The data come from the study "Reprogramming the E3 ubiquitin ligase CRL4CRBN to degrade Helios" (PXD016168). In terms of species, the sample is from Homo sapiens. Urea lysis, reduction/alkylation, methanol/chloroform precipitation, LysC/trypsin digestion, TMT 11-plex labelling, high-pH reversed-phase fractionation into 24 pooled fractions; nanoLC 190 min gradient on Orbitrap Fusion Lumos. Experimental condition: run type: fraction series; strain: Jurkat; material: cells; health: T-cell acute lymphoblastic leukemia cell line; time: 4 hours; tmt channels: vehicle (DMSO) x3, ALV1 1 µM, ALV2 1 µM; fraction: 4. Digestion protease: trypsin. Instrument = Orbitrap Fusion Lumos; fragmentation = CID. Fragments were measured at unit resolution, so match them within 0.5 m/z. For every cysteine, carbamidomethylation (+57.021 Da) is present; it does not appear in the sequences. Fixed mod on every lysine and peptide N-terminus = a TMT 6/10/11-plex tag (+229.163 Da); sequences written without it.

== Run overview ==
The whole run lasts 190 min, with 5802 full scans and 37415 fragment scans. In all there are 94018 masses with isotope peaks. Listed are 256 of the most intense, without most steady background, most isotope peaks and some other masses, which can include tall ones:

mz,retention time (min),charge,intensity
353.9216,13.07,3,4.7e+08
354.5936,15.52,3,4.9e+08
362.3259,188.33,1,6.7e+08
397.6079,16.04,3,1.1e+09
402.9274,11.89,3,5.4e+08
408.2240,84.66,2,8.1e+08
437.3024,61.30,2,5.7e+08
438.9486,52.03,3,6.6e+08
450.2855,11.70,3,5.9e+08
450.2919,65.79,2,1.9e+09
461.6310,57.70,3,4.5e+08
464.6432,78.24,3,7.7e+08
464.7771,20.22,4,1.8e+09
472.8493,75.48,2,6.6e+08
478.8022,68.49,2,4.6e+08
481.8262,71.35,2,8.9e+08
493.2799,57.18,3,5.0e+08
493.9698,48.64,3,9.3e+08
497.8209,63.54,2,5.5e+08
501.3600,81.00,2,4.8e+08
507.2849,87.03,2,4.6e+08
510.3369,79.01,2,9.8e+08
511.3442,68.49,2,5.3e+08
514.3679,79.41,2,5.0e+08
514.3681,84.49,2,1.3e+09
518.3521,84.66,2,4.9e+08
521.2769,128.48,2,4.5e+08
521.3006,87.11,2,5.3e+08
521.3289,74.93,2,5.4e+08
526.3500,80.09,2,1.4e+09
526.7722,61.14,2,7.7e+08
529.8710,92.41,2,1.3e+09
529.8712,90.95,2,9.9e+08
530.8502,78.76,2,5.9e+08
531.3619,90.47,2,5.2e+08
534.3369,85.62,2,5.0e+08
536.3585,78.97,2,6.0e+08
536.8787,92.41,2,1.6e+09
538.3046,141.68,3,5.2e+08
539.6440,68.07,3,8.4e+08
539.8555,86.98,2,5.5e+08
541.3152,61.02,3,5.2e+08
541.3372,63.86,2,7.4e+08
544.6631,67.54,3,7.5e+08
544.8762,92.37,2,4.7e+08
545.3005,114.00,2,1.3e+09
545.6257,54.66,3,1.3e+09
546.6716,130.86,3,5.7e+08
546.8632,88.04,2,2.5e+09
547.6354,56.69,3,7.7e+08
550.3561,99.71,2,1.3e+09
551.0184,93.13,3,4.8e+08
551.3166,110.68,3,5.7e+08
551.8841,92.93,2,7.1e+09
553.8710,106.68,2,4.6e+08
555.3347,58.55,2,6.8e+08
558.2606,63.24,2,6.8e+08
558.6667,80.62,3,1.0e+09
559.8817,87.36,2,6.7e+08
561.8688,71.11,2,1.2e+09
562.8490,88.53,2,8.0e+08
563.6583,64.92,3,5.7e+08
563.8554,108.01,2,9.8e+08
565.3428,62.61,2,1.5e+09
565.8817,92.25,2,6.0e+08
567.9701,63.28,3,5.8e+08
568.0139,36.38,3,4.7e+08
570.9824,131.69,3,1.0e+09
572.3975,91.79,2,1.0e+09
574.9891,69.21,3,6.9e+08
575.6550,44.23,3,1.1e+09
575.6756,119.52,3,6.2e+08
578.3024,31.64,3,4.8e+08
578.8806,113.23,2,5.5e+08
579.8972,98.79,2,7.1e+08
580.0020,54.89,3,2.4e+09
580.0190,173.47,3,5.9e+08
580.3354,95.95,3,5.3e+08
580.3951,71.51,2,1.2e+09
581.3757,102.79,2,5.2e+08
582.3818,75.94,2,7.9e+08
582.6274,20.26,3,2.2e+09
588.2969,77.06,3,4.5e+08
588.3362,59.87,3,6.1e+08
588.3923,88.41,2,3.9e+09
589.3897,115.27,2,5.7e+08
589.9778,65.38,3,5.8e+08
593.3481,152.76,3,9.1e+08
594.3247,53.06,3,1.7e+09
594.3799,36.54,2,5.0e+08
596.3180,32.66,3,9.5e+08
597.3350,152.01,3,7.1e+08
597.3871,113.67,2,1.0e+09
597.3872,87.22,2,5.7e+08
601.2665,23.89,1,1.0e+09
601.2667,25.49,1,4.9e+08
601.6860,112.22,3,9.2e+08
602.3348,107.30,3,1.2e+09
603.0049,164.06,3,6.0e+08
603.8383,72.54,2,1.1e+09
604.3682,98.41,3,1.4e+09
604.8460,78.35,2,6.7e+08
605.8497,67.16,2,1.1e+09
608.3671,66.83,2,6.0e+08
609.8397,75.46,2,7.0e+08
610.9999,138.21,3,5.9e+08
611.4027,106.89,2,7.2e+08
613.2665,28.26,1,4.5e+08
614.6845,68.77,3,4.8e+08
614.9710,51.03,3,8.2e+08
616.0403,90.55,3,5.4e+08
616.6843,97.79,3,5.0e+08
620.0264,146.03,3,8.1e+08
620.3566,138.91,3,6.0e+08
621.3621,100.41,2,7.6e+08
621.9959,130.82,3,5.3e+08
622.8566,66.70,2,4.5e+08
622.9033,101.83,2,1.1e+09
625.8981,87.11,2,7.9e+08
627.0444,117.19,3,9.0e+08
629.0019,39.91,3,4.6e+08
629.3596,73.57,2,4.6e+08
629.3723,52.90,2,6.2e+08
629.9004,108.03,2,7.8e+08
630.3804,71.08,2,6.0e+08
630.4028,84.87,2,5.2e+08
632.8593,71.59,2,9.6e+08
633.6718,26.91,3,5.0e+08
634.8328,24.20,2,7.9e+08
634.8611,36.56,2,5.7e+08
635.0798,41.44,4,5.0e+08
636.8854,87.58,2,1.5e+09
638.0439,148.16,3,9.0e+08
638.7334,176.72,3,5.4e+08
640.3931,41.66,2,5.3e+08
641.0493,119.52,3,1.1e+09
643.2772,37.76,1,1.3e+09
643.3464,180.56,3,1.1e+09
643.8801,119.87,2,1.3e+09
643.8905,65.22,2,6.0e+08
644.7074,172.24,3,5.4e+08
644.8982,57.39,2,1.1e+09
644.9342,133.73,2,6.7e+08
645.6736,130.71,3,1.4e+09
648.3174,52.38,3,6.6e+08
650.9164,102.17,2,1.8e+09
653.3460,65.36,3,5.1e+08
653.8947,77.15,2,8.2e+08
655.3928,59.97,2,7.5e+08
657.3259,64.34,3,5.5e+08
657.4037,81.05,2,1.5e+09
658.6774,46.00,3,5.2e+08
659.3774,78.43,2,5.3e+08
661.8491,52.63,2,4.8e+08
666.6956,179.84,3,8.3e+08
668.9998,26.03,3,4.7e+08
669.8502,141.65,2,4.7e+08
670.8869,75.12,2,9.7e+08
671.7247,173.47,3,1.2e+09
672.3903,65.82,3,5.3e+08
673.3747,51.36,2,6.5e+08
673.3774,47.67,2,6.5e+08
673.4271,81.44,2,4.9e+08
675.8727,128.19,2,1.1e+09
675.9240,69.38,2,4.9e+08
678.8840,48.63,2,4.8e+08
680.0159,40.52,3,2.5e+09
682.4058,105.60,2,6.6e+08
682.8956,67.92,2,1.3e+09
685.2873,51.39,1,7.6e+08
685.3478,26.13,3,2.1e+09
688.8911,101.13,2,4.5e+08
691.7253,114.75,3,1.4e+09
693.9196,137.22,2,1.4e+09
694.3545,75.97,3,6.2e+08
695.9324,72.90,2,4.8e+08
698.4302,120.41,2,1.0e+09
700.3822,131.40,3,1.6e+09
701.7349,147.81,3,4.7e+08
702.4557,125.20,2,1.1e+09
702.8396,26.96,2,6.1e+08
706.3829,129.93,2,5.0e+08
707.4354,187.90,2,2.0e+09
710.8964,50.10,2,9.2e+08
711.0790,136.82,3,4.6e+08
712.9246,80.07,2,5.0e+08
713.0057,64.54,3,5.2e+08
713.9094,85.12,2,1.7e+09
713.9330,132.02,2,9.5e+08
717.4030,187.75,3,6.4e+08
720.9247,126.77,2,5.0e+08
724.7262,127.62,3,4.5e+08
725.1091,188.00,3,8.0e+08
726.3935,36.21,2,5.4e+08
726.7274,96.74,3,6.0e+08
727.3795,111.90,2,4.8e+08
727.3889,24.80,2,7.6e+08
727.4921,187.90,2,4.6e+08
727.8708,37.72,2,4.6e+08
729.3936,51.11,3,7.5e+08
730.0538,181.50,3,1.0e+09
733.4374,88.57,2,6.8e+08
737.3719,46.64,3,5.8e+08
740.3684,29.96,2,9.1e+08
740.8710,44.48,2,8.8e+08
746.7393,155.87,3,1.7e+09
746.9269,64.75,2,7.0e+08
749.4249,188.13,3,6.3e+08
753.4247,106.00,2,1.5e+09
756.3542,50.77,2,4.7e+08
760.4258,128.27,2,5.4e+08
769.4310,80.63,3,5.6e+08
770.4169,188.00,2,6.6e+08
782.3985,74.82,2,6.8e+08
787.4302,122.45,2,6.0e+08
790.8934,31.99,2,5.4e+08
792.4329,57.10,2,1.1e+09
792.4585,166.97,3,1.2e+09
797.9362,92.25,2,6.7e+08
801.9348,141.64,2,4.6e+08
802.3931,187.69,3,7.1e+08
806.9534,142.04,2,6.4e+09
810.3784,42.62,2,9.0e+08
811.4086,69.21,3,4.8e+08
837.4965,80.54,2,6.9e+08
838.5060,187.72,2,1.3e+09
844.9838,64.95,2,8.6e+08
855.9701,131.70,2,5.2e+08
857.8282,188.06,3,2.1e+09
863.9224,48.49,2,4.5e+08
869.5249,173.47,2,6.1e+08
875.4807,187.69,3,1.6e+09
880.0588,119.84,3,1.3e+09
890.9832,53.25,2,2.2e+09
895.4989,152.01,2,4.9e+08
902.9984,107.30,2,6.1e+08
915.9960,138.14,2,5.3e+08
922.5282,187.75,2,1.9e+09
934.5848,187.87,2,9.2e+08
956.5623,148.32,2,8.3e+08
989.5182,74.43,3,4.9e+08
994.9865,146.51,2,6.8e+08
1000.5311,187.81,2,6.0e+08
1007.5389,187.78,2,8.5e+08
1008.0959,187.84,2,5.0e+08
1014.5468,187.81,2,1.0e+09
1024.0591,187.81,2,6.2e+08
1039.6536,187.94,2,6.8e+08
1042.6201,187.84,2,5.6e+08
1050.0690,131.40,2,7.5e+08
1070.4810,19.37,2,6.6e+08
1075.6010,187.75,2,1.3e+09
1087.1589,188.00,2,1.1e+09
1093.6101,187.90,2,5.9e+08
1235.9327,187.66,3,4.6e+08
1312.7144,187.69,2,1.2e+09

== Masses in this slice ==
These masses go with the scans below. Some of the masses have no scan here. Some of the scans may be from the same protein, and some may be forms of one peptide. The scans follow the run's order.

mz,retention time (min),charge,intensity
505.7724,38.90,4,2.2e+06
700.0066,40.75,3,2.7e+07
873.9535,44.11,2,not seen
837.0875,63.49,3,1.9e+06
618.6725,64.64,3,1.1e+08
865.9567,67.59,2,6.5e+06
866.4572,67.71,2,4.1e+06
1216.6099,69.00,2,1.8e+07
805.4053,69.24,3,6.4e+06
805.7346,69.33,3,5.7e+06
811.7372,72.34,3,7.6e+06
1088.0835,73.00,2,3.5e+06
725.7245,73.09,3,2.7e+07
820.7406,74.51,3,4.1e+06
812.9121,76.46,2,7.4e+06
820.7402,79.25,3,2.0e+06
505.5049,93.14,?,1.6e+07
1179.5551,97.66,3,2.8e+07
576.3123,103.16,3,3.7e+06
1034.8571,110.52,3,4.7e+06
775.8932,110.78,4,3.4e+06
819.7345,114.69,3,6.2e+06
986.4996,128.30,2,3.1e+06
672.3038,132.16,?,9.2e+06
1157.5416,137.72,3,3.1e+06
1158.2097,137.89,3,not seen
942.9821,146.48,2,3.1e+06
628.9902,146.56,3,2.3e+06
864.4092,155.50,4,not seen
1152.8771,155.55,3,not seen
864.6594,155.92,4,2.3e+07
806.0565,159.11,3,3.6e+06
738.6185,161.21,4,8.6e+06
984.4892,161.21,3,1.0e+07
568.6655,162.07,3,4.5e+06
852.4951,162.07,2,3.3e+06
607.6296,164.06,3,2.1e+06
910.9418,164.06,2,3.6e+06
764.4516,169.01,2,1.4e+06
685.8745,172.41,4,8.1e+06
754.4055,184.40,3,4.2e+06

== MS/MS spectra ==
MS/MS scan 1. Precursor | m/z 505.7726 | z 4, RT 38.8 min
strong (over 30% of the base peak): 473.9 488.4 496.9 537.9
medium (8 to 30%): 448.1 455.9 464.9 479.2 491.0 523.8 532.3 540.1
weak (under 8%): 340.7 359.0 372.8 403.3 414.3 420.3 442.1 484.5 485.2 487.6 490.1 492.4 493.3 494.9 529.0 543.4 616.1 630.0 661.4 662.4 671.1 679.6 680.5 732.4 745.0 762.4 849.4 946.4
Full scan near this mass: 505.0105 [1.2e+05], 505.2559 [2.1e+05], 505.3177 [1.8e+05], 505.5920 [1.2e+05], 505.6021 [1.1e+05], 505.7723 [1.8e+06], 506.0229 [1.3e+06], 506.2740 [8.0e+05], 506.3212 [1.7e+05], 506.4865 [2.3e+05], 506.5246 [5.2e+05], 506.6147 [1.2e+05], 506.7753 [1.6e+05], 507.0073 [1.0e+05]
Annotated peaks: 473.9 y8++, 537.9 b8++, 496.9 b12+++, 488.4 b7++, 532.3 y4, 491.0 b12-H2O+++, 464.9 y8-H2O++, 540.1 b13+++, 661.4 y5, 403.3 y3, 762.4 y6, 946.4 y8, 630.0 b10++, 543.4 b3, 849.4 y7, 745.0 b12++, 340.7 b4++
First choice: SLLHGTHVPSTEEIDR, probability 0.99
From: Pre-mRNA-splicing factor SYF2 (SYF2, O95926)

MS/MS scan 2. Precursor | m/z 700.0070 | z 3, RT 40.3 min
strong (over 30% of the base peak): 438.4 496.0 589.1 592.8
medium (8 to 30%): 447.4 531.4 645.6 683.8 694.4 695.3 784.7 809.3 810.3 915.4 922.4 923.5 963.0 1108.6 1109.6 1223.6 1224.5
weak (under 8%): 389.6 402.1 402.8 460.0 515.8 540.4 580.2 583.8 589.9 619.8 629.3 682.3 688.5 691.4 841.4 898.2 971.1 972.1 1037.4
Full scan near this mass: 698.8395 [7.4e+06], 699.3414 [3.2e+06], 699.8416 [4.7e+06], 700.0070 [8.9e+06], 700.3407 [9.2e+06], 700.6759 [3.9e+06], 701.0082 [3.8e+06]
Annotated peaks: 589.1 b8++, 496.0 b6++, 438.4 b5++, 694.4 y5, 922.4 y7, 784.7 b11++, 809.3 y6, 1108.6 y9, 531.4 b7++ or y4, 695.3 y5 isotope, 645.6 b9++, 1223.6 y10, 898.2 b13++, 841.4 b12++, 1037.4 y8, 629.3 b3-NH3
First choice: RPYNDDADIDYINER, probability 0.99
From: Pre-mRNA-splicing factor SYF2 (SYF2, O95926)

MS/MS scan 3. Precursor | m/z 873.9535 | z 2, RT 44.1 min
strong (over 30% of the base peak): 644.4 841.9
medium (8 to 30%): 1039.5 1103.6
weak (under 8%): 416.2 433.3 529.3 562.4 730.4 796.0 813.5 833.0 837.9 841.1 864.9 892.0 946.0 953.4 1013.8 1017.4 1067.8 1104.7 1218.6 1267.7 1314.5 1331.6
Annotated peaks: 644.4 b4, 1103.6 y8, 730.4 y5, 864.9 parent-H2O++, 1331.6 y10, 1017.4 b7, 1314.5 b10, 433.3 y2, 1218.6 y9, 529.3 b3, 1104.7 y8 isotope, 562.4 y3
First choice: ADLDPEM(+15.99)PAEGK, probability 0.99
From: Protein FAM83D (FAM83D, Q9H4H8)

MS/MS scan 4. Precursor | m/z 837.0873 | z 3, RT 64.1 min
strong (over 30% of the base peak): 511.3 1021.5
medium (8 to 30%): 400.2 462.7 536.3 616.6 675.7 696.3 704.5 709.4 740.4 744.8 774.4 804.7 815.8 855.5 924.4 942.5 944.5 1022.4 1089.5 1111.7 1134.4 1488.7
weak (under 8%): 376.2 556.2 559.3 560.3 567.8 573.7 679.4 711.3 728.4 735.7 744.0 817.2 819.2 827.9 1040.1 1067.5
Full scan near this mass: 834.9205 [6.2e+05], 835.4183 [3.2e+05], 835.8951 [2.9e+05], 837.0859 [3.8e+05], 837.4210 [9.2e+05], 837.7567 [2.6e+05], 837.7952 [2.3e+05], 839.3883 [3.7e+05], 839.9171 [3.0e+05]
Annotated peaks: 1021.5 y8, 511.3 y8++, 1488.7 b12, 744.8 b12++, 924.4 y7, 855.5 b6, 1089.5 b8, 1022.4 y8 isotope, 942.5 b7, 740.4 b5, 462.7 y7++, 696.3 y5, 1134.4 y9, 400.2 b2, 827.9 y14++, 1040.1 b17++, 559.3 y4, 567.8 y9++, 711.3 y12++, 573.7 b9++
First choice: VAPQN(+0.98)DSFGTQLPPMHQQQR, probability 0.75; alternatively VAPQ(+0.98)NDSFGTQLPPMHQQQR, probability 0.20
From: a variant or close relative of Far upstream element-binding protein 1 (FUBP1, Q96AE4)

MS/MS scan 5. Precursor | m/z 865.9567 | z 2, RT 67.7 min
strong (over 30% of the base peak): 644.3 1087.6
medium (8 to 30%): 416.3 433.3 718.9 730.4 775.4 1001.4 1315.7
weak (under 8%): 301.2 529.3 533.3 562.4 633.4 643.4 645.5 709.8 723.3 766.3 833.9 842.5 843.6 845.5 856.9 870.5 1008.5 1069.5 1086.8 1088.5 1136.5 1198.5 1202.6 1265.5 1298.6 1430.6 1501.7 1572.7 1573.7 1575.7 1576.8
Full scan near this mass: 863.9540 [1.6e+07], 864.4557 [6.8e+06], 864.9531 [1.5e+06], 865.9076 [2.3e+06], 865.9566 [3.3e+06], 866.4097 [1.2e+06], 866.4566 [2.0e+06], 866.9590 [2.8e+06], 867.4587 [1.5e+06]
Compared with scan 3, this peptide measures about 15.99 Da lighter. The peaks in common include that scan's b3, b4, y2, y3 and y5. Shifted by that mass: that scan's b7 to 1001.4, b10 to 1298.6, y8 to 1087.6, y9 to 1202.6, y10 to 1315.7.
Annotated peaks: 1087.6 y8, 644.3 b4, 730.4 y5, 416.3 b2, 1001.4 b7, 1315.7 y10, 433.3 y2, 1088.5 y8 isotope, 1298.6 b10, 1202.6 y9, 529.3 b3, 562.4 y3, 856.9 parent-H2O++, 633.4 y4, 1430.6 y11, 842.5 a6, 870.5 b6, 1069.5 y8-H2O, 723.3 b5-H2O, 645.5 b4 isotope, 301.2 b1
First choice: ADLDPEMPAEGK, probability 0.99
From: Protein FAM83D (FAM83D, Q9H4H8)

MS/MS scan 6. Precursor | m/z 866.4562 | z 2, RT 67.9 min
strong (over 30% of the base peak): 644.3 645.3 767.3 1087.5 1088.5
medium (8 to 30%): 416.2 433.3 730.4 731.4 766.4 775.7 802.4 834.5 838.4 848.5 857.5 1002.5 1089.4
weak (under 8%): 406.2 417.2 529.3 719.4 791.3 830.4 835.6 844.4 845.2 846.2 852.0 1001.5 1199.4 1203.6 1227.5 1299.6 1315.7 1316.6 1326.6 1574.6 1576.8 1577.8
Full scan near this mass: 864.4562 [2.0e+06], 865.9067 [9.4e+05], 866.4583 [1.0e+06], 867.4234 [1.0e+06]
Annotated peaks: 644.3 b4, 1087.5 y8, 416.2 b2, 730.4 y5, 433.3 y2, 1001.5 b7, 1315.7 y10, 844.4 y6-NH3, 529.3 b3, 417.2 b2 isotope
First choice: ADLDPEMPAEGK as its M+1 isotope, probability 0.55
From: Protein FAM83D (FAM83D, Q9H4H8), if the peptide is right

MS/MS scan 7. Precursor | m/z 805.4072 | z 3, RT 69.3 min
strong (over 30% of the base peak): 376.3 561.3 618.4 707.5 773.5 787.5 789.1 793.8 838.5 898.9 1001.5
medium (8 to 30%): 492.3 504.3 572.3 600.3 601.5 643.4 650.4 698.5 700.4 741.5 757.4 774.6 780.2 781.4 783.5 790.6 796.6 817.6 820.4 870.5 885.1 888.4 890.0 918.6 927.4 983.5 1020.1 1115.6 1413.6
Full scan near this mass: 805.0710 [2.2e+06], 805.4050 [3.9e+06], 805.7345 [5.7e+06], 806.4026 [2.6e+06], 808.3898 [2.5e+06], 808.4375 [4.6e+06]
Annotated peaks: 618.4 y4, 707.5 b13++, 1001.5 y7, 789.1 b14++, 838.5 y6, 561.3 y3, 898.9 b16++, 376.3 y1, 817.6 b15++, 781.4 y5, 890.0 b16-H2O++, 698.5 b13-H2O++, 820.4 y6-H2O, 927.4 b17++, 600.3 y4-H2O, 572.3 b4, 983.5 b9, 783.5 b7, 643.4 b5, 918.6 b17-H2O++, 870.5 b8, 1413.6 b13 or y11-H2O, 492.3 b9++ or y7-H2O++, 504.3 y2, 700.4 b6, 1020.1 b19++
First choice: IGGDAGT(-18.01)SLNSNDYGYGGQK, probability 0.45; alternatively IGGDAGTSLNSND(-18.01)YGYGGQK, probability 0.20; alternatively IGGDAGTS(-18.01)LNSNDYGYGGQK, probability 0.15; alternatively IGGDAGTSLNS(-18.01)NDYGYGGQK, probability 0.05
From: Far upstream element-binding protein 1 (FUBP1, Q96AE4)

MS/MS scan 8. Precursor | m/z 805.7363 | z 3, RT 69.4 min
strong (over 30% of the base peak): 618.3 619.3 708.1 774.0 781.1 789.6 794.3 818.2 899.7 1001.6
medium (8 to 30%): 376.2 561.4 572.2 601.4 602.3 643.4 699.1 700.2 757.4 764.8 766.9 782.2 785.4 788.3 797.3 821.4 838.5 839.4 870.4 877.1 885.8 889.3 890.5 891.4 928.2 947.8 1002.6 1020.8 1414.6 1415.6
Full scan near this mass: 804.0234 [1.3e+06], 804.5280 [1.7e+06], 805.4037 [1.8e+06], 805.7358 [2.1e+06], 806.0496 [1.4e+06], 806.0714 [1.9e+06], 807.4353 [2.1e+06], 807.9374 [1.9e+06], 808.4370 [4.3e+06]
Annotated peaks: 618.3 y4, 708.1 y11++ or b13++, 789.6 b14++, 899.7 b16++, 619.3 y4 isotope, 818.2 b15++, 781.1 y5, 1001.6 y7 or b9, 838.5 y6, 376.2 y1, 561.4 y3, 928.2 b17++, 782.2 y5 isotope, 572.2 b4, 1020.8 b19++, 700.2 b6, 764.8 y12++, 643.4 b5, 890.5 b16-H2O++, 870.4 b8-H2O, 1414.6 y11 or b13, 821.4 y6-NH3
First choice: IGGDAGTSLN(-17.03)SNDYGYGGQK, probability 0.35; alternatively IGGDAGTSLNSN(-17.03)DYGYGGQK, probability 0.30
From: Far upstream element-binding protein 1 (FUBP1, Q96AE4), if the peptide is right

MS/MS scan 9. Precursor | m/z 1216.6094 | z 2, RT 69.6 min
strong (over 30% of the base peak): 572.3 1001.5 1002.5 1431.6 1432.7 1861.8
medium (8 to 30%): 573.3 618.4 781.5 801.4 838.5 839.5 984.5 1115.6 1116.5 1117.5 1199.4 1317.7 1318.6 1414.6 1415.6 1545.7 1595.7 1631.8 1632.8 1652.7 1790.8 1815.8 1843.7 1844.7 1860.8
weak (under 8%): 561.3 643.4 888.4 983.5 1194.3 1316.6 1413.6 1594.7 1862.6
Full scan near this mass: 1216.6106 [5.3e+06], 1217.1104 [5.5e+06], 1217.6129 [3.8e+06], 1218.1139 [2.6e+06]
Annotated peaks: 1001.5 y7 or b9, 1431.6 y11, 572.3 b4, 1116.5 y8, 838.5 y6, 1860.8 y16, 1317.7 y10, 618.4 y4, 1414.6 b13-NH3 or y11-NH3, 1318.6 y10 isotope, 573.3 b4 isotope, 839.5 y6 isotope, 1115.6 b10, 984.5 y7-NH3 or b9-NH3, 1631.8 y13, 801.4 b7, 1117.5 y8 isotope, 781.5 y5, 888.4 b8, 1594.7 b14, 1316.6 b12, 643.4 b5, 561.3 y3
First choice: IGGDAGTSLNSNDYGYGGQK, probability 0.99
From: Far upstream element-binding protein 1 (FUBP1, Q96AE4)

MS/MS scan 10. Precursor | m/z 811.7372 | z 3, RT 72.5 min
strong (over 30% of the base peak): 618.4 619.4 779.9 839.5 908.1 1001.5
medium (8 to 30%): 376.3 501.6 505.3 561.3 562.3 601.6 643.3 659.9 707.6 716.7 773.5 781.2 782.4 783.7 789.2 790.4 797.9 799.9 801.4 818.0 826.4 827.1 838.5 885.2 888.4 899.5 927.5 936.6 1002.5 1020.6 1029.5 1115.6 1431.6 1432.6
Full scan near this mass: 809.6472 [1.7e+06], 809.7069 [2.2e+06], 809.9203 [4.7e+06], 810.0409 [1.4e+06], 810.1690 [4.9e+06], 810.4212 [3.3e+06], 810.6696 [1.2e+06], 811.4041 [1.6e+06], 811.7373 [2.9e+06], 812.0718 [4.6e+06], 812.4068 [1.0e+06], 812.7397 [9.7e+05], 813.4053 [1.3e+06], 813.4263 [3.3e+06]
Against scan 9, the neutral mass is about 0.99 Da heavier. The peaks in common include that scan's b5, b7, b8 and b10.
Annotated peaks: 619.4 y4, 839.5 y6, 908.1 b16++, 1001.5 b9, 716.7 b13++ or y11++, 376.3 y1, 562.3 y3, 936.6 b17++, 782.4 y5, 1115.6 b10, 797.9 b14++, 801.4 b7, 1002.5 y7, 826.4 b15++, 1029.5 b19++, 888.4 b8, 643.3 b5, 927.5 b17-H2O++, 505.3 y2, 1020.6 b19-H2O++, 1431.6 b13, 773.5 y12++ or a7, 659.9 y10++
First choice: IGGDAGTSLNSNDYGYGGQ(+0.98)K, probability 0.98
From: Far upstream element-binding protein 1 (FUBP1, Q96AE4)

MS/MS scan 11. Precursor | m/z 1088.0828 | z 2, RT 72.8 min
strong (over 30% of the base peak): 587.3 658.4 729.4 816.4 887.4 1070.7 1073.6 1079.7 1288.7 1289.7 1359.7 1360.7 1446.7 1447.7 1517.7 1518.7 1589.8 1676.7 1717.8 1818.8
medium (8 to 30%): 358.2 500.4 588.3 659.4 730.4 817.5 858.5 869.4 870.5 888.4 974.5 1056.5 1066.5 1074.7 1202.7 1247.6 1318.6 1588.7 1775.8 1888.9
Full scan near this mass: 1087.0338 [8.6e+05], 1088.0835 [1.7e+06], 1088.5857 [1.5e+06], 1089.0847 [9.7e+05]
Annotated peaks: 729.4 b5, 658.4 b4, 1446.7 y15, 587.3 b3, 1288.7 y13, 887.4 b7, 1517.7 y16, 1359.7 y14, 816.4 b6, 1073.6 y11, 730.4 b5 isotope, 659.4 b4 isotope, 888.4 b7 isotope, 358.2 b1, 974.5 b8, 858.5 y8, 500.4 y4, 870.5 b7-NH3, 1588.7 y17, 1056.5 y11-NH3, 588.3 b3 isotope, 869.4 b7-H2O
First choice: QTQAASASQGSASAAEVLLR, probability 0.99
From: BOS complex subunit NCLN (NCLN, Q969V3)

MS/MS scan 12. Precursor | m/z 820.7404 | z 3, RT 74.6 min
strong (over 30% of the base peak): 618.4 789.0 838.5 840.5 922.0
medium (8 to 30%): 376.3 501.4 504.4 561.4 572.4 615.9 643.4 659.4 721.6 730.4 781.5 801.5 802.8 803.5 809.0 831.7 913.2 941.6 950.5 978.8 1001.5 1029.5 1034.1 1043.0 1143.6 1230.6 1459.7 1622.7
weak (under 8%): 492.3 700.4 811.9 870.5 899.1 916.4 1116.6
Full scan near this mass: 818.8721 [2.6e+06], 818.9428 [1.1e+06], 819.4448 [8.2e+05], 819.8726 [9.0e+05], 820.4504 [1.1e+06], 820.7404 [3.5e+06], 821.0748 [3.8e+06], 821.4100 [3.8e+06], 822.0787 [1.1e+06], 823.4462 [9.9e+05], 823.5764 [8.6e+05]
Relative to scan 9, this peptide measures about 28.00 Da heavier. Shared peaks include that scan's b4, b5, b7, y3, y4, y5, y6 and y8. Moved by the same mass: that scan's b8 to 916.4, b10 to 1143.6, b14 to 1622.7.
Annotated peaks: 618.4 y4, 838.5 y6, 922.0 b16++, 840.5 b15++, 561.4 y3, 730.4 b13++, 1143.6 b10, 376.3 y1, 721.6 b13-H2O++, 831.7 b15-H2O++, 781.5 y5, 1029.5 b9, 615.9 b11++ or y9++, 913.2 b16-H2O++, 950.5 b17++, 801.5 b7, 802.8 b14-H2O++, 1001.5 y7, 1459.7 b13, 643.4 b5, 504.4 y2, 941.6 b17-H2O++, 501.4 y7++, 1230.6 y9, 659.4 y10++, 572.4 b4, 1043.0 b19++, 1034.1 b19-H2O++, 1622.7 b14, 492.3 y7-H2O++, 700.4 b6, 916.4 b8, 811.9 b14++, 1116.6 y8
First choice: IGGDAGTS(+27.99)LNSNDYGYGGQK, probability 0.80; alternatively IGGDAGT(+27.99)SLNSNDYGYGGQK, probability 0.05
From: Far upstream element-binding protein 1 (FUBP1, Q96AE4)

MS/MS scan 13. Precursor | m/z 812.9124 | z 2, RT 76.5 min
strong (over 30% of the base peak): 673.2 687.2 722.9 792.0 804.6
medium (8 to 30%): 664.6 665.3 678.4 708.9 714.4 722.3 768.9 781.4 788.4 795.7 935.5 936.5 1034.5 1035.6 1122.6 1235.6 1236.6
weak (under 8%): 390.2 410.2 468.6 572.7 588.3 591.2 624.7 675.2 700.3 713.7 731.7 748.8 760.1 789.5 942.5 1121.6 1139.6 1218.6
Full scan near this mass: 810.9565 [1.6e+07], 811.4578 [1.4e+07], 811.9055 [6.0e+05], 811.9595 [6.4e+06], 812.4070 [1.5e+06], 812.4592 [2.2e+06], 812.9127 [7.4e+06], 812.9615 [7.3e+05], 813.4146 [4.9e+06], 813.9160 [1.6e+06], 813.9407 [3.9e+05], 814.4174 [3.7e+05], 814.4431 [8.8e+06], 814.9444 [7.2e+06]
Annotated peaks: 687.2 b11++, 673.2 y6-NH3, 1236.6 y11-NH3, 1034.5 b8, 935.5 b7, 788.4 b6, 722.3 b12++, 1235.6 b10, 1218.6 b10-NH3, 591.2 y5, 390.2 y3, 1121.6 b9, 675.2 b5, 588.3 b4, 410.2 y7-H2O++
First choice: AASESLFVSNHAY, probability 0.99
From: Fructose-bisphosphate aldolase A (ALDOA, P04075)

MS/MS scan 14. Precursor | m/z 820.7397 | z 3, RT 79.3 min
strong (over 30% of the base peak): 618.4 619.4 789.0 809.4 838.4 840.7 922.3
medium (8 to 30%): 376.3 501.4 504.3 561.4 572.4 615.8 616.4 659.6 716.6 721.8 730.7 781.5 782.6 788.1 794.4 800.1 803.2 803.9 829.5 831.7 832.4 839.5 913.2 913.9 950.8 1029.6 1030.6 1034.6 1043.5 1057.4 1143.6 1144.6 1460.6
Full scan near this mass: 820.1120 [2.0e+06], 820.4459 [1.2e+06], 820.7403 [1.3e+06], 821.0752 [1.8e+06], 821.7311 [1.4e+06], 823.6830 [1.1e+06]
Against scan 9, this peptide measures about 27.99 Da heavier. Shared peaks include scan 9's y3, y4, y5 and y6. Moved by the same mass: scan 9's b7 to 829.5, b10 to 1143.6.
Annotated peaks: 618.4 y4, 838.4 y6, 922.3 b16++, 840.7 b15++, 619.4 y4 isotope, 376.3 y1, 730.7 b13++, 1029.6 b9, 839.5 y6 isotope, 561.4 y3, 781.5 y5, 1143.6 b10, 950.8 b17++, 716.6 y11++, 501.4 y7++, 615.8 b11++ or y9++, 831.7 b15-H2O++, 659.6 y10++, 572.4 b10++ or b4, 504.3 y2, 829.5 b7
First choice: IGGDAGT(+27.99)SLNSNDYGYGGQK, probability 0.70; alternatively IGGDAGTS(+27.99)LNSNDYGYGGQK, probability 0.15
From: Far upstream element-binding protein 1 (FUBP1, Q96AE4)

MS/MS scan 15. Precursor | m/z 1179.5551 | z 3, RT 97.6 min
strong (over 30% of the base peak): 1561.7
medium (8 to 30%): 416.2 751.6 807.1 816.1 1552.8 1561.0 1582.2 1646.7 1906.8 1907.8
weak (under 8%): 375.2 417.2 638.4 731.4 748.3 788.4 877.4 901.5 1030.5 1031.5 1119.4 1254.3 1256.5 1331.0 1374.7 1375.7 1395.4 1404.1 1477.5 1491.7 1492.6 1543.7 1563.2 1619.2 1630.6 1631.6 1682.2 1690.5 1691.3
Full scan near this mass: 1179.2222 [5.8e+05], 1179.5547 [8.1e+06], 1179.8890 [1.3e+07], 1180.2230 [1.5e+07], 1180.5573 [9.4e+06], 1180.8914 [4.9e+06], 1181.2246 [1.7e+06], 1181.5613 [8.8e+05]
Annotated peaks: 816.1 y14++, 1552.8 y30-NH3++, 1582.2 b29++, 416.2 b2, 751.6 y13++, 1561.0 y30++, 1907.8 b18 isotope, 1906.8 b18, 1646.7 b30++, 1254.3 y24++, 1404.1 y27++, 1331.0 b24++, 748.3 y7, 1619.2 y31++, 1477.5 y28++, 1030.5 b8, 877.4 y8, 375.2 y3, 638.4 y11++, 1631.6 y14 isotope, 1630.6 y14, 1374.7 b12, 731.4 b5, 901.5 b7, 788.4 b6, 1031.5 b8 isotope, 1682.2 b31++, 417.2 b2 isotope, 1375.7 b12 isotope, 1119.4 y10
First choice: ADPAFGLESSGIAGTTSDEPERIEESGNDEAR, probability 0.99
From: SWI/SNF complex subunit SMARCC2 (SMARCC2, Q8TAQ2)

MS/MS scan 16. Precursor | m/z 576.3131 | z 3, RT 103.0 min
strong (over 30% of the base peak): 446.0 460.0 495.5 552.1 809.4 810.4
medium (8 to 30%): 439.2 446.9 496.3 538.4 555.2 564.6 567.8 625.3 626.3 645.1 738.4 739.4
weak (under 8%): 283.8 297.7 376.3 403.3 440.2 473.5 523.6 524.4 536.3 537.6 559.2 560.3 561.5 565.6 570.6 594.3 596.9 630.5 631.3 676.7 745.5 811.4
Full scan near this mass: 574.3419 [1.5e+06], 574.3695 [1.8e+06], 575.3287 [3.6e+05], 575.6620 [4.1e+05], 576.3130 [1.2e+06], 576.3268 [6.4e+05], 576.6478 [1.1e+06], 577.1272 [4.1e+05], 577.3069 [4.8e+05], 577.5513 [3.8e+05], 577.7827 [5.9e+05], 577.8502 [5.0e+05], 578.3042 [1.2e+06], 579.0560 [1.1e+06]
Annotated peaks: 495.5 b8++, 460.0 b7++, 552.1 b9++, 809.4 y6, 625.3 y4, 738.4 y5, 439.2 y3, 645.1 b10++, 297.7 b3++, 403.3 b6++, 594.3 b3
First choice: NLHGD(-18.01)GIALWYTR, probability 0.85
From: Vesicular integral-membrane protein VIP36 (LMAN2, Q12907)

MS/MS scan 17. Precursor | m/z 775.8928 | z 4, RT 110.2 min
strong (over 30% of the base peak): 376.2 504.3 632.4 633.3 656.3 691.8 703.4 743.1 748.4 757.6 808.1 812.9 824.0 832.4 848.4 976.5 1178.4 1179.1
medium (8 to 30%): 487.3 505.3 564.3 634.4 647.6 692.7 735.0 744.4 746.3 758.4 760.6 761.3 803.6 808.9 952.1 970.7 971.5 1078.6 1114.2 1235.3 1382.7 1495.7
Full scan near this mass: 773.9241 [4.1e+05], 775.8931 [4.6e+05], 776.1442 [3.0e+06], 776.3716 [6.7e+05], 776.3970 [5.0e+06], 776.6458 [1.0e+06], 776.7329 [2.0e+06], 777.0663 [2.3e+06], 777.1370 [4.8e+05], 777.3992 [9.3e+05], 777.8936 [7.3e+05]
Annotated peaks: 504.3 y2, 1179.1 y18++, 376.2 y1, 633.3 y3, 808.1 b11++, 757.6 b10++, 1178.4 b18++, 744.4 b4, 1495.7 b10-H2O, 970.7 b14++, 634.4 y3 isotope, 735.0 y11-H2O++, 505.3 y2 isotope, 746.3 y4, 487.3 y2-NH3, 952.1 y14++
First choice: RDQDEPVEWETPDLSQAEIEQK, probability 0.99
From: Isoform C of Ras association domain-containing protein 1 (RASSF1, Q9NS23-4)

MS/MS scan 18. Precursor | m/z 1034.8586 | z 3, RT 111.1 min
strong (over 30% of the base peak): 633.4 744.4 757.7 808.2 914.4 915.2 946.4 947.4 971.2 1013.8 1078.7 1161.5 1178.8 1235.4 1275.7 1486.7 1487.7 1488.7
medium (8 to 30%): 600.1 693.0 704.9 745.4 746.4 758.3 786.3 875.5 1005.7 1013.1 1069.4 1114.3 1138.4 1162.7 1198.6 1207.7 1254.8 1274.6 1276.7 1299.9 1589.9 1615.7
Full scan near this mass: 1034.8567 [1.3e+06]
Annotated peaks: 914.4 b13++, 1013.8 b15++, 744.4 b4, 1486.7 y11, 757.7 b10++, 808.2 b11++, 633.4 y3, 1161.5 y8, 946.4 y6, 1162.7 y8 isotope, 745.4 b4 isotope, 1198.6 b8, 875.5 y5, 600.1 b8++, 1274.6 y9, 1114.3 y17++, 746.4 y4, 693.0 b9++
First choice: RDQDEPVEWETPDLSQAEIEQK as its M+2 isotope, probability 0.55; alternatively RDQDEPVEWETPDLSQ(+0.98)AEIEQK as its M+1 isotope, probability 0.35; alternatively RDQ(+0.98)DEPVEWETPDLSQAEIEQK as its M+1 isotope, probability 0.10
From: Isoform C of Ras association domain-containing protein 1 (RASSF1, Q9NS23-4)

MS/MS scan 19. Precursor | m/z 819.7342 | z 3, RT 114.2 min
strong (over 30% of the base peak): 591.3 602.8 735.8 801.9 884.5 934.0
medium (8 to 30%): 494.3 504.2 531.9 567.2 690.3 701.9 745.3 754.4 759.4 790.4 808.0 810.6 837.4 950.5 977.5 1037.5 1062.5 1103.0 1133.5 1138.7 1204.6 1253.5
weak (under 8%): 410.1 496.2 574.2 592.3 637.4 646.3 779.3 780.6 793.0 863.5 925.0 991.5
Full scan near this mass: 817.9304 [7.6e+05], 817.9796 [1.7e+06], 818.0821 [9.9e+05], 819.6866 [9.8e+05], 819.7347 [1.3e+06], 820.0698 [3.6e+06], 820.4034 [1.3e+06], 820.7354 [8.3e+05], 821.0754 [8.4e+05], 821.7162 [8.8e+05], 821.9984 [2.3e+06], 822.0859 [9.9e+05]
Compared with scan 13, this peptide measures about 832.37 Da heavier. The peaks in common include scan 13's y5. Shifted by that mass, divided by the ion's charge: scan 13's b11++ to 1103.0 (b20++ here), b12++ to 1138.7 (b21++ here).
Annotated peaks: 934.0 y19++ or b17++, 884.5 b16++, 591.3 y5, 801.9 b15-H2O++, 602.8 b11++, 567.2 b10++, 690.3 y6, 837.4 y7, 977.5 b18++, 745.3 b14-H2O++, 1103.0 b20++, 531.9 b9++, 754.4 b14++, 504.2 y4, 1037.5 y9, 701.9 b13-H2O++, 1062.5 b9, 494.3 b2, 1204.6 b11, 950.5 y8, 1138.7 b21++, 1133.5 b10, 1253.5 y11, 646.3 b12++, 496.2 b8++, 637.4 b12-H2O++, 592.3 y5 isotope, 863.5 b6, 991.5 b8, 574.2 y5-NH3
First choice: YTPSGQAGAAASESLFVSNHAY, probability 0.99
From: Fructose-bisphosphate aldolase A (ALDOA, P04075)

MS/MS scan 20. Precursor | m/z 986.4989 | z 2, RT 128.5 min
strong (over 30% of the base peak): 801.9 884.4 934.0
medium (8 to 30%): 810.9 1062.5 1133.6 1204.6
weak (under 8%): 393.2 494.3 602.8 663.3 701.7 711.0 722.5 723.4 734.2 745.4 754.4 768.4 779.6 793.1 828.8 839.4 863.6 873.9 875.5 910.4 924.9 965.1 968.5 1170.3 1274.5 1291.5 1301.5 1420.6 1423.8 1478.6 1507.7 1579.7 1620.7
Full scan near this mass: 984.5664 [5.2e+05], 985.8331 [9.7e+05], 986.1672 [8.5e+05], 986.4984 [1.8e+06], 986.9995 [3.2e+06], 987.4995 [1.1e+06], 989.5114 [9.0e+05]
Relative to scan 19, this peptide measures about 485.20 Da lighter. The peaks in common include scan 19's b2, b9, b10 and b11. Shifted by that mass: that scan's y11 to 768.4 (y7 here).
Annotated peaks: 1204.6 b11, 1133.6 b10, 1062.5 b9, 1420.6 b13, 1620.7 b15, 494.3 b2, 1579.7 y17, 768.4 y7, 839.4 y8, 1478.6 y16, 1291.5 b12, 393.2 b1, 910.4 y9, 663.3 y6-H2O, 1507.7 b14, 1274.5 b12-NH3
First choice: YTPSGQAGAAASESLFVS, probability 0.99
From: Fructose-bisphosphate aldolase A (ALDOA, P04075)

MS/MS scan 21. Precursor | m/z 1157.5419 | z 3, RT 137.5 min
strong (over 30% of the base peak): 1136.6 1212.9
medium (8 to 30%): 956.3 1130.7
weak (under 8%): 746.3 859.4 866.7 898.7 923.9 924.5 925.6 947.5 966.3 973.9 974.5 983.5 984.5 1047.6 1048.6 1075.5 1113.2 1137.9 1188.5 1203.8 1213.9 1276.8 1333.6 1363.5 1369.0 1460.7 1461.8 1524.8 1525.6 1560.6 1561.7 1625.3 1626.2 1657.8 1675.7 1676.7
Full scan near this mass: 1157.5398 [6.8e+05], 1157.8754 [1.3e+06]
Annotated peaks: 1212.9 b18++, 956.3 y17++, 1047.6 y10, 898.7 y16++, 973.9 b14++, 1560.6 b11, 1561.7 b11 isotope, 1676.7 b12 isotope, 1675.7 b12, 1524.8 y14, 1048.6 y10 isotope, 1075.5 b7, 1657.8 b12-H2O, 1276.8 b19++, 746.3 b4, 859.4 b5, 1188.5 b8
First choice: EEEEISELQEDDRDQFSDQLASVGM(+15.99)LGR, probability 0.90
From: Exportin-4 (XPO4, Q9C0E2)

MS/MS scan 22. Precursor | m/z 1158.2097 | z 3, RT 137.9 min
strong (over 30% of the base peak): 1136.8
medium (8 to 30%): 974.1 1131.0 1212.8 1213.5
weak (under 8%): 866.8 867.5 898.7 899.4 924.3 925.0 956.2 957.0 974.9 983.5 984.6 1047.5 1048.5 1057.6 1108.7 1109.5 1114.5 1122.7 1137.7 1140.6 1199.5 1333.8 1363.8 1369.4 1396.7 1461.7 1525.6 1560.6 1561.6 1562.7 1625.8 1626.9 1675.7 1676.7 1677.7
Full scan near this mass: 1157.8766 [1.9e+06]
Annotated peaks: 1212.8 b18++, 974.1 b14++, 1047.5 y10, 1675.7 b12, 1560.6 b11, 898.7 y16++, 1676.7 b12 isotope, 1461.7 b23++, 1396.7 y13
First choice: EEEEISELQEDDRDQFSDQLASVGM(+15.99)LGR as its M+2 isotope, probability 0.55
From: Exportin-4 (XPO4, Q9C0E2), if the peptide is right

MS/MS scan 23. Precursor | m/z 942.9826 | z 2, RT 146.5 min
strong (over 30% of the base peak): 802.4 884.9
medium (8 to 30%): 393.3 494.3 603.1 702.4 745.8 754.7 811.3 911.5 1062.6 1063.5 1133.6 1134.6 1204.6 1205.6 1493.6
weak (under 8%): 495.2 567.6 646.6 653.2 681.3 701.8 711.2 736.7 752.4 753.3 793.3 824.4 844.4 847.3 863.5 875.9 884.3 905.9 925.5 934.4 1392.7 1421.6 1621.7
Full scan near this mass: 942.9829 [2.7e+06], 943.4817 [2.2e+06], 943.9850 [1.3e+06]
Relative to scan 20, the neutral mass is about 87.03 Da lighter. Recurring here: that scan's b1, b2, b9, b10 and b11. Shifted by that mass: that scan's y7 to 681.3 (y6 here), y8 to 752.4 (y7 here).
Annotated peaks: 1133.6 b10, 1062.6 b9, 393.3 b1, 494.3 b2, 1204.6 b11, 1392.7 a13, 752.4 y7, 863.5 b6, 681.3 y6
First choice: YTPSGQAGAAASESLFV, probability 0.90
From: Fructose-bisphosphate aldolase A (ALDOA, P04075)

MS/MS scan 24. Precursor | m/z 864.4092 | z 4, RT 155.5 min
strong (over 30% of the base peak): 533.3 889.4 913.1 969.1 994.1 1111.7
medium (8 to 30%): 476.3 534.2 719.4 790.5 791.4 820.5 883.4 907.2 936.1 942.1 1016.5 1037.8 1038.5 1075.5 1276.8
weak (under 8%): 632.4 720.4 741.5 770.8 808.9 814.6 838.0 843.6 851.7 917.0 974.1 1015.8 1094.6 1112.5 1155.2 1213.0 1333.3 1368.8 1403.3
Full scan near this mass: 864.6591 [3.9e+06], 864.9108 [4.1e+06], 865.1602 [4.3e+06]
Relative to scan 21, the neutral mass is about 16.00 Da lighter. The peaks in common include scan 21's b7, b14++, b18++ and b19++.
Annotated peaks: 533.3 y5, 1111.7 b16++, 790.5 y8, 1075.5 b7, 719.4 y7, 1037.8 b15++, 1276.8 b19++, 534.2 y5 isotope, 791.4 y8 isotope, 476.3 y4, 632.4 y6, 1155.2 b17++, 720.4 y7 isotope, 974.1 b14++, 1403.3 b22-H2O++, 1213.0 b18++, 1333.3 b20++, 1368.8 b21++
First choice: EEEEISELQEDDRDQFSDQLASVGMLGR, probability 0.90
From: Exportin-4 (XPO4, Q9C0E2)

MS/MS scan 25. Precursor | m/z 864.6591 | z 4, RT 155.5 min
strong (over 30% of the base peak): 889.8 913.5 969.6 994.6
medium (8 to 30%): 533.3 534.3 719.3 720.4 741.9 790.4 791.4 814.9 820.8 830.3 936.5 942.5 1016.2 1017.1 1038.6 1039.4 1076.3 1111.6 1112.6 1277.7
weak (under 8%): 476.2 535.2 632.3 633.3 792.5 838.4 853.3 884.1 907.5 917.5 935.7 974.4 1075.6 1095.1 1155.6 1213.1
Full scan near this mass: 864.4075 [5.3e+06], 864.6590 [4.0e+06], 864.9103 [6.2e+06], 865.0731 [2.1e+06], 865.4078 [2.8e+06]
Annotated peaks: 533.3 y5, 790.4 y8, 719.3 y7, 1111.6 b16++, 476.2 y4, 1075.6 b7, 632.3 y6, 974.4 b14++
First choice: EEEEISELQEDDRDQFSDQLASVGMLGR as its M+1 isotope, probability 0.80; alternatively EEEEISELQEDDRDQ(+0.98)FSDQLASVGMLGR, probability 0.05; alternatively EEEEISELQ(+0.98)EDDRDQFSDQLASVGMLGR, probability 0.05
From: Exportin-4 (XPO4, Q9C0E2)

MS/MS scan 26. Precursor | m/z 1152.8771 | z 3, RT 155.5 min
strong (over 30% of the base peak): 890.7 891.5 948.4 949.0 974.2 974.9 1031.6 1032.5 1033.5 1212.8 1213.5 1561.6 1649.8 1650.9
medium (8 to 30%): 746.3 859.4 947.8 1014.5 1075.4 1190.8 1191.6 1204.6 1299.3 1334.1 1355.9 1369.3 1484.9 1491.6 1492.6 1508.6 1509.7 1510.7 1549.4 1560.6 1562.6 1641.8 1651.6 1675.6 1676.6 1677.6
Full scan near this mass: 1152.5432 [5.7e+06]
Annotated peaks: 1213.5 b18++, 1031.6 y10, 890.7 y16++, 1032.5 y10 isotope, 948.4 y17++, 974.2 b14++, 1560.6 b11, 1355.9 y24++, 1509.7 y14, 746.3 b4, 1484.9 y26++, 1675.6 b12, 1075.4 b7, 1299.3 y23++, 1549.4 y27++, 1014.5 y10-NH3, 1510.7 y14 isotope, 1369.3 b21++, 859.4 b5
First choice: EEEEISELQEDDRDQ(+0.98)FSDQLASVGMLGR as its M+1 isotope, probability 0.40; alternatively EEEEISELQEDDRDQFSDQ(+0.98)LASVGMLGR as its M+1 isotope, probability 0.25; alternatively EEEEISELQEDDRDQFSDQLASVGMLGR as its M+2 isotope, probability 0.20
From: Exportin-4 (XPO4, Q9C0E2)

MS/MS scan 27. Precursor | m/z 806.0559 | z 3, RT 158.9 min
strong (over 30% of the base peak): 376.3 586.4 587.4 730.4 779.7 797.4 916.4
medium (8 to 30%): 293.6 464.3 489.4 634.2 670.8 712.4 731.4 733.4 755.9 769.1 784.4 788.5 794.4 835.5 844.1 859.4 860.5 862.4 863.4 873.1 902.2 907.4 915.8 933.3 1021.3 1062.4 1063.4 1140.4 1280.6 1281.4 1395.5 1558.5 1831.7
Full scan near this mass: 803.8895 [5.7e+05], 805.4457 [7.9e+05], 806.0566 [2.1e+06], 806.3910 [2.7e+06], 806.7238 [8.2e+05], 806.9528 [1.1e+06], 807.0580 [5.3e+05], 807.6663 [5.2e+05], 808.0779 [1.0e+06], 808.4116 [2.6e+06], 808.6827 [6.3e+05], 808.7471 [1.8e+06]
Annotated peaks: 586.4 b3, 779.7 b11++, 916.4 y14++, 730.4 y5, 587.4 b3 isotope, 844.1 b12++, 907.4 y14-NH3++ or y14-H2O++, 859.4 y6, 731.4 y5 isotope, 1281.4 b9, 860.5 y6 isotope, 712.4 y5-H2O
First choice: IENSSWSM(+15.99)TFEERENRR, probability 0.90
From: Rab GTPase-activating protein 1-like, isoform 10 (RABGAP1L, B7ZAP0)

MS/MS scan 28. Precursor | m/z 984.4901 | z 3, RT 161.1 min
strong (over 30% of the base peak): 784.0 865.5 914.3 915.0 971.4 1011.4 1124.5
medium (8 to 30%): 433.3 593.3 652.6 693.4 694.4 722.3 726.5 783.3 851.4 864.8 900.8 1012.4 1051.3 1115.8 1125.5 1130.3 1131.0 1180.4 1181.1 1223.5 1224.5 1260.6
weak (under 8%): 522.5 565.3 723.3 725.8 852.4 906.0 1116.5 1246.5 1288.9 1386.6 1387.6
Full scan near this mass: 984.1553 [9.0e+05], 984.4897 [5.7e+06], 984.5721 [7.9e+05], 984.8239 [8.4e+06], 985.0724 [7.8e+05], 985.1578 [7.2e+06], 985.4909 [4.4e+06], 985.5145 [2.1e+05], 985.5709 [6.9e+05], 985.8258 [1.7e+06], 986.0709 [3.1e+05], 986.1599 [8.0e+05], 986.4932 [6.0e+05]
Annotated peaks: 1011.4 y6, 1124.5 y7, 971.4 b15++, 914.3 b14++, 1180.4 b18++, 851.4 y5, 1125.5 y7 isotope, 1115.8 b17++, 693.4 b4, 1012.4 y6 isotope, 1130.3 y17++, 722.3 y4, 1260.6 b19++, 864.8 b13++, 783.3 b12++, 593.3 y3, 1051.3 b16++, 1223.5 y8, 652.6 b10++, 433.3 y2, 1224.5 y8 isotope, 694.4 b4 isotope, 565.3 b3, 852.4 y5 isotope, 1386.6 y9, 723.3 y4 isotope, 1288.9 b20++, 725.8 b11++, 522.5 b8++
First choice: VVHQPGPVMEFDYVICEECGK, probability 0.99
From: DNA repair protein complementing XP-A cells (XPA, P23025)

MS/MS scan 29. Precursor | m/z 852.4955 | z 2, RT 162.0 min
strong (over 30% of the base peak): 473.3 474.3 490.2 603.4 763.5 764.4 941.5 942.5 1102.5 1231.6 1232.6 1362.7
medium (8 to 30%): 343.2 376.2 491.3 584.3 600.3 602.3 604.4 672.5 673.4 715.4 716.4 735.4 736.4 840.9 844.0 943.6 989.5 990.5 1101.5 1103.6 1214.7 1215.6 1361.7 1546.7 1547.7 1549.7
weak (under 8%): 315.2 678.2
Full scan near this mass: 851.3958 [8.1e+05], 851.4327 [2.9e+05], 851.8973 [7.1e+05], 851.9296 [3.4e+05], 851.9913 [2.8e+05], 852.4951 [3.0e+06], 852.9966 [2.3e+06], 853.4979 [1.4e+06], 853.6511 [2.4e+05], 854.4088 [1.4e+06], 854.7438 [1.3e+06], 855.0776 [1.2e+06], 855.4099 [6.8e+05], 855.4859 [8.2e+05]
Annotated peaks: 473.3 y2, 763.5 b4, 941.5 y6, 1102.5 b7, 474.3 y2 isotope, 603.4 b3, 1231.6 b8, 490.2 b2, 1103.6 b7 isotope, 1101.5 y7, 343.2 b1, 989.5 b6, 376.2 y1, 602.3 y3, 672.5 y9-H2O++, 491.3 b2 isotope, 715.4 y4, 1214.7 y8, 735.4 a4, 584.3 y3-H2O, 1361.7 y9, 315.2 a1
First choice: IFLCPEIEPK, probability 0.99
From: SWI/SNF complex subunit SMARCC2 (SMARCC2, Q8TAQ2)

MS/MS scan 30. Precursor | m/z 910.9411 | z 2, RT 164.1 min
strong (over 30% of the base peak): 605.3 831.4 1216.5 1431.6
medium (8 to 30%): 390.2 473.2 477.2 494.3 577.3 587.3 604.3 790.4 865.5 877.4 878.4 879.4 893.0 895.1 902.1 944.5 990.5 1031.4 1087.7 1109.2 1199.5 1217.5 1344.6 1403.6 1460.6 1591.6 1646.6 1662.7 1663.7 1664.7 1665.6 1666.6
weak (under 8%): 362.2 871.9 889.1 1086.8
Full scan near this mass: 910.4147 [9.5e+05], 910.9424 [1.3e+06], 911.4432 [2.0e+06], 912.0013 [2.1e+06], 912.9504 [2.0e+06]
Annotated peaks: 1216.5 y9, 605.3 b3, 831.4 b5, 1431.6 y11, 990.5 y7, 877.4 y6, 944.5 b6, 902.1 parent-H2O++, 577.3 a3, 878.4 y6 isotope, 1031.4 b7, 390.2 b1, 587.3 b3-H2O or y4-NH3, 1344.6 y10, 477.2 b2, 1199.5 b8-H2O or y9-NH3, 1403.6 b9, 604.3 y4, 1460.6 b10, 1646.6 b11, 790.4 y5, 362.2 a1
First choice: CSQPEISWWGWR, probability 0.99
From: Phosphatidylinositol-3,5-bisphosphate 3-phosphatase MTMR4 (MTMR4, Q9NYA4)

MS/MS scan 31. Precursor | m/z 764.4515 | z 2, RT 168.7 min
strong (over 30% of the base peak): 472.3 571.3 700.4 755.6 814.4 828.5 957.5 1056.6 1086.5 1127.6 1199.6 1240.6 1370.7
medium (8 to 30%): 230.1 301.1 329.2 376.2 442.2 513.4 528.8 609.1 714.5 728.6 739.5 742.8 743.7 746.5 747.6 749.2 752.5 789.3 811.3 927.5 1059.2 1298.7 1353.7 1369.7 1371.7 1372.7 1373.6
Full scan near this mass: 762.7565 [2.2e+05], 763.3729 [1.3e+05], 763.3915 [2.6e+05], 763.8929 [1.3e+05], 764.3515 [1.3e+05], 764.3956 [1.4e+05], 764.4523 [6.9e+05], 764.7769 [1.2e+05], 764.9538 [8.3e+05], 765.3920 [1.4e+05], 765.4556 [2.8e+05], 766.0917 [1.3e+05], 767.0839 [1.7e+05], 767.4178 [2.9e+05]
Annotated peaks: 1199.6 y10, 1056.6 b7, 957.5 y8, 472.3 y4, 1086.5 y9, 755.6 parent-H2O++, 1127.6 b8, 1240.6 b9, 571.3 b3, 700.4 b4, 814.4 b5, 828.5 y7, 329.2 b1, 442.2 b2, 927.5 b6, 1353.7 b10, 301.1 a1 or y5++, 714.5 y6
First choice: VLEENLEAIIR, probability 0.99
From: Protein TALPID3 (KIAA0586, Q9BVV6)

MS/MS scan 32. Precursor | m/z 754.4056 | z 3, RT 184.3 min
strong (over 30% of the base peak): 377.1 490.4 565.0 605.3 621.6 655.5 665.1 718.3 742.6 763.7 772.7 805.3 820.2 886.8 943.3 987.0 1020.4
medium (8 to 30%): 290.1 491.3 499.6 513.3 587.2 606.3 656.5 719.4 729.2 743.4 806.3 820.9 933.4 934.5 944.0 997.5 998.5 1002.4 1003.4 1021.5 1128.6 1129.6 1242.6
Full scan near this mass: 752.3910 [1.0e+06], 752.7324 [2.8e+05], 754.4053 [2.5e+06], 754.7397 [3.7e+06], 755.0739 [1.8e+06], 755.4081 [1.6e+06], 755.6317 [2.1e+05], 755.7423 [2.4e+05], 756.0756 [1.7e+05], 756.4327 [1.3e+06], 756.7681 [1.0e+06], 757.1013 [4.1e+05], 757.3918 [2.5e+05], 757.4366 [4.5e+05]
Annotated peaks: 490.4 y4, 621.6 b11++, 820.2 b15-H2O++, 987.0 b18++, 943.3 b17++, 742.6 b6, 605.3 y5, 565.0 b10++, 665.1 b12++, 772.7 b14++, 377.1 y3, 655.5 b5, 886.8 b16++, 805.3 y7, 1020.4 y9, 718.3 y6, 1021.5 y9 isotope, 606.3 y5 isotope, 743.4 b6 isotope, 934.5 b17-H2O++ or b17-NH3++, 290.1 y2, 933.4 y8, 587.2 y5-H2O, 1003.4 y9-NH3, 491.3 y4 isotope, 1128.6 b10, 1002.4 y9-H2O, 729.2 b13++, 997.5 b9, 513.3 b3
First choice: LVAAASPSAMLSQSLDLSDR, probability 0.99
From: Unconventional myosin-IXb (MYO9B, Q13459)

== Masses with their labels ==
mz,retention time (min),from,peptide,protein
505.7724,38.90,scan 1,SLLHGTHVPSTEEIDR,SYF2
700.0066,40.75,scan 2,RPYNDDADIDYINER,SYF2
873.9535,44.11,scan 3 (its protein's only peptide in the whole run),ADLDPEM(+15.99)PAEGK,FAM83D (rests on one peptide)
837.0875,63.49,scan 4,VAPQN(+0.98)DSFGTQLPPMHQQQR (site uncertain),a variant or close relative of FUBP1
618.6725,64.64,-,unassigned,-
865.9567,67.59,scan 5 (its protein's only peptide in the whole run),ADLDPEMPAEGK,FAM83D (rests on one peptide)
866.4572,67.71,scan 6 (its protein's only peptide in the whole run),ADLDPEMPAEGK as its M+1 isotope (uncertain),"FAM83D, if the peptide is right (rests on one peptide)"
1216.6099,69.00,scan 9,IGGDAGTSLNSNDYGYGGQK,FUBP1
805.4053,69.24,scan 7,IGGDAGT(-18.01)SLNSNDYGYGGQK (site uncertain),FUBP1
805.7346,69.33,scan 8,IGGDAGTSLN(-17.03)SNDYGYGGQK (only a guess),"FUBP1, if the peptide is right"
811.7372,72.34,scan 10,IGGDAGTSLNSNDYGYGGQ(+0.98)K,FUBP1
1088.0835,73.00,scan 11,QTQAASASQGSASAAEVLLR,NCLN
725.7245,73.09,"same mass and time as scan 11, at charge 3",QTQAASASQGSASAAEVLLR,NCLN
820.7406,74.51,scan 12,IGGDAGTS(+27.99)LNSNDYGYGGQK (site uncertain),FUBP1
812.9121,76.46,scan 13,AASESLFVSNHAY,ALDOA
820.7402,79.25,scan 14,IGGDAGT(+27.99)SLNSNDYGYGGQK (site uncertain),FUBP1
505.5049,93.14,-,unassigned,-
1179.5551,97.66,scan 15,ADPAFGLESSGIAGTTSDEPERIEESGNDEAR,SMARCC2
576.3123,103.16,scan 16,NLHGD(-18.01)GIALWYTR,LMAN2
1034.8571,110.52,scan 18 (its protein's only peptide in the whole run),RDQDEPVEWETPDLSQAEIEQK as its M+2 isotope (uncertain),RASSF1 (rests on one peptide)
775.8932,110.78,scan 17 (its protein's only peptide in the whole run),RDQDEPVEWETPDLSQAEIEQK,RASSF1 (rests on one peptide)
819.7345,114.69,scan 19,YTPSGQAGAAASESLFVSNHAY,ALDOA
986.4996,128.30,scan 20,YTPSGQAGAAASESLFVS,ALDOA
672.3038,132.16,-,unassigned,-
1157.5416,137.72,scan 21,EEEEISELQEDDRDQFSDQLASVGM(+15.99)LGR,XPO4
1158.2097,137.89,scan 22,EEEEISELQEDDRDQFSDQLASVGM(+15.99)LGR as its M+2 isotope (uncertain),"XPO4, if the peptide is right"
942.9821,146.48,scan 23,YTPSGQAGAAASESLFV,ALDOA
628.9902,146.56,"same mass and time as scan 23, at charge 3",YTPSGQAGAAASESLFV,ALDOA
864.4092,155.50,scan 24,EEEEISELQEDDRDQFSDQLASVGMLGR,XPO4
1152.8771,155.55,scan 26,EEEEISELQEDDRDQ(+0.98)FSDQLASVGMLGR as its M+1 isotope (uncertain),XPO4
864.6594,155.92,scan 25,EEEEISELQEDDRDQFSDQLASVGMLGR as its M+1 isotope (uncertain),XPO4
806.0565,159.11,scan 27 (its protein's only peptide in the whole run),IENSSWSM(+15.99)TFEERENRR,RABGAP1L (rests on one peptide)
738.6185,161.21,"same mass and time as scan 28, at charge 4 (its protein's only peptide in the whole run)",VVHQPGPVMEFDYVICEECGK,XPA (rests on one peptide)
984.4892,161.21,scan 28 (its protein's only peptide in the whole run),VVHQPGPVMEFDYVICEECGK,XPA (rests on one peptide)
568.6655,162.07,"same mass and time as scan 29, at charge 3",IFLCPEIEPK,SMARCC2
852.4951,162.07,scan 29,IFLCPEIEPK,SMARCC2
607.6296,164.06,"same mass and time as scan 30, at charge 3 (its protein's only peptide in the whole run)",CSQPEISWWGWR,MTMR4 (rests on one peptide)
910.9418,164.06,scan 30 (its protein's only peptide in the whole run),CSQPEISWWGWR,MTMR4 (rests on one peptide)
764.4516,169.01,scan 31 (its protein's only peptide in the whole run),VLEENLEAIIR,KIAA0586 (rests on one peptide)
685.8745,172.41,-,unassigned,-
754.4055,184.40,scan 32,LVAAASPSAMLSQSLDLSDR,MYO9B

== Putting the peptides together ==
- Scans 1 and 2: 2 peptides of Pre-mRNA-splicing factor SYF2 (SYF2, O95926). These scans cover residues 166-181 and 200-214 of its 243 residues.
- Scans 4, 7, 9, 10, 12 and 14: 2 peptides of Far upstream element-binding protein 1 (FUBP1, Q96AE4) or of its close relatives. Scan 8 may belong here too.
- Scans 13, 19, 20 and 23: 4 peptides of Fructose-bisphosphate aldolase A (ALDOA, P04075). These scans cover residues 343-364 of its 364 residues.
- Scans 15 and 29: 2 peptides of SWI/SNF complex subunit SMARCC2 (SMARCC2, Q8TAQ2). These scans cover residues 142-151 and 729-760 of its 1214 residues.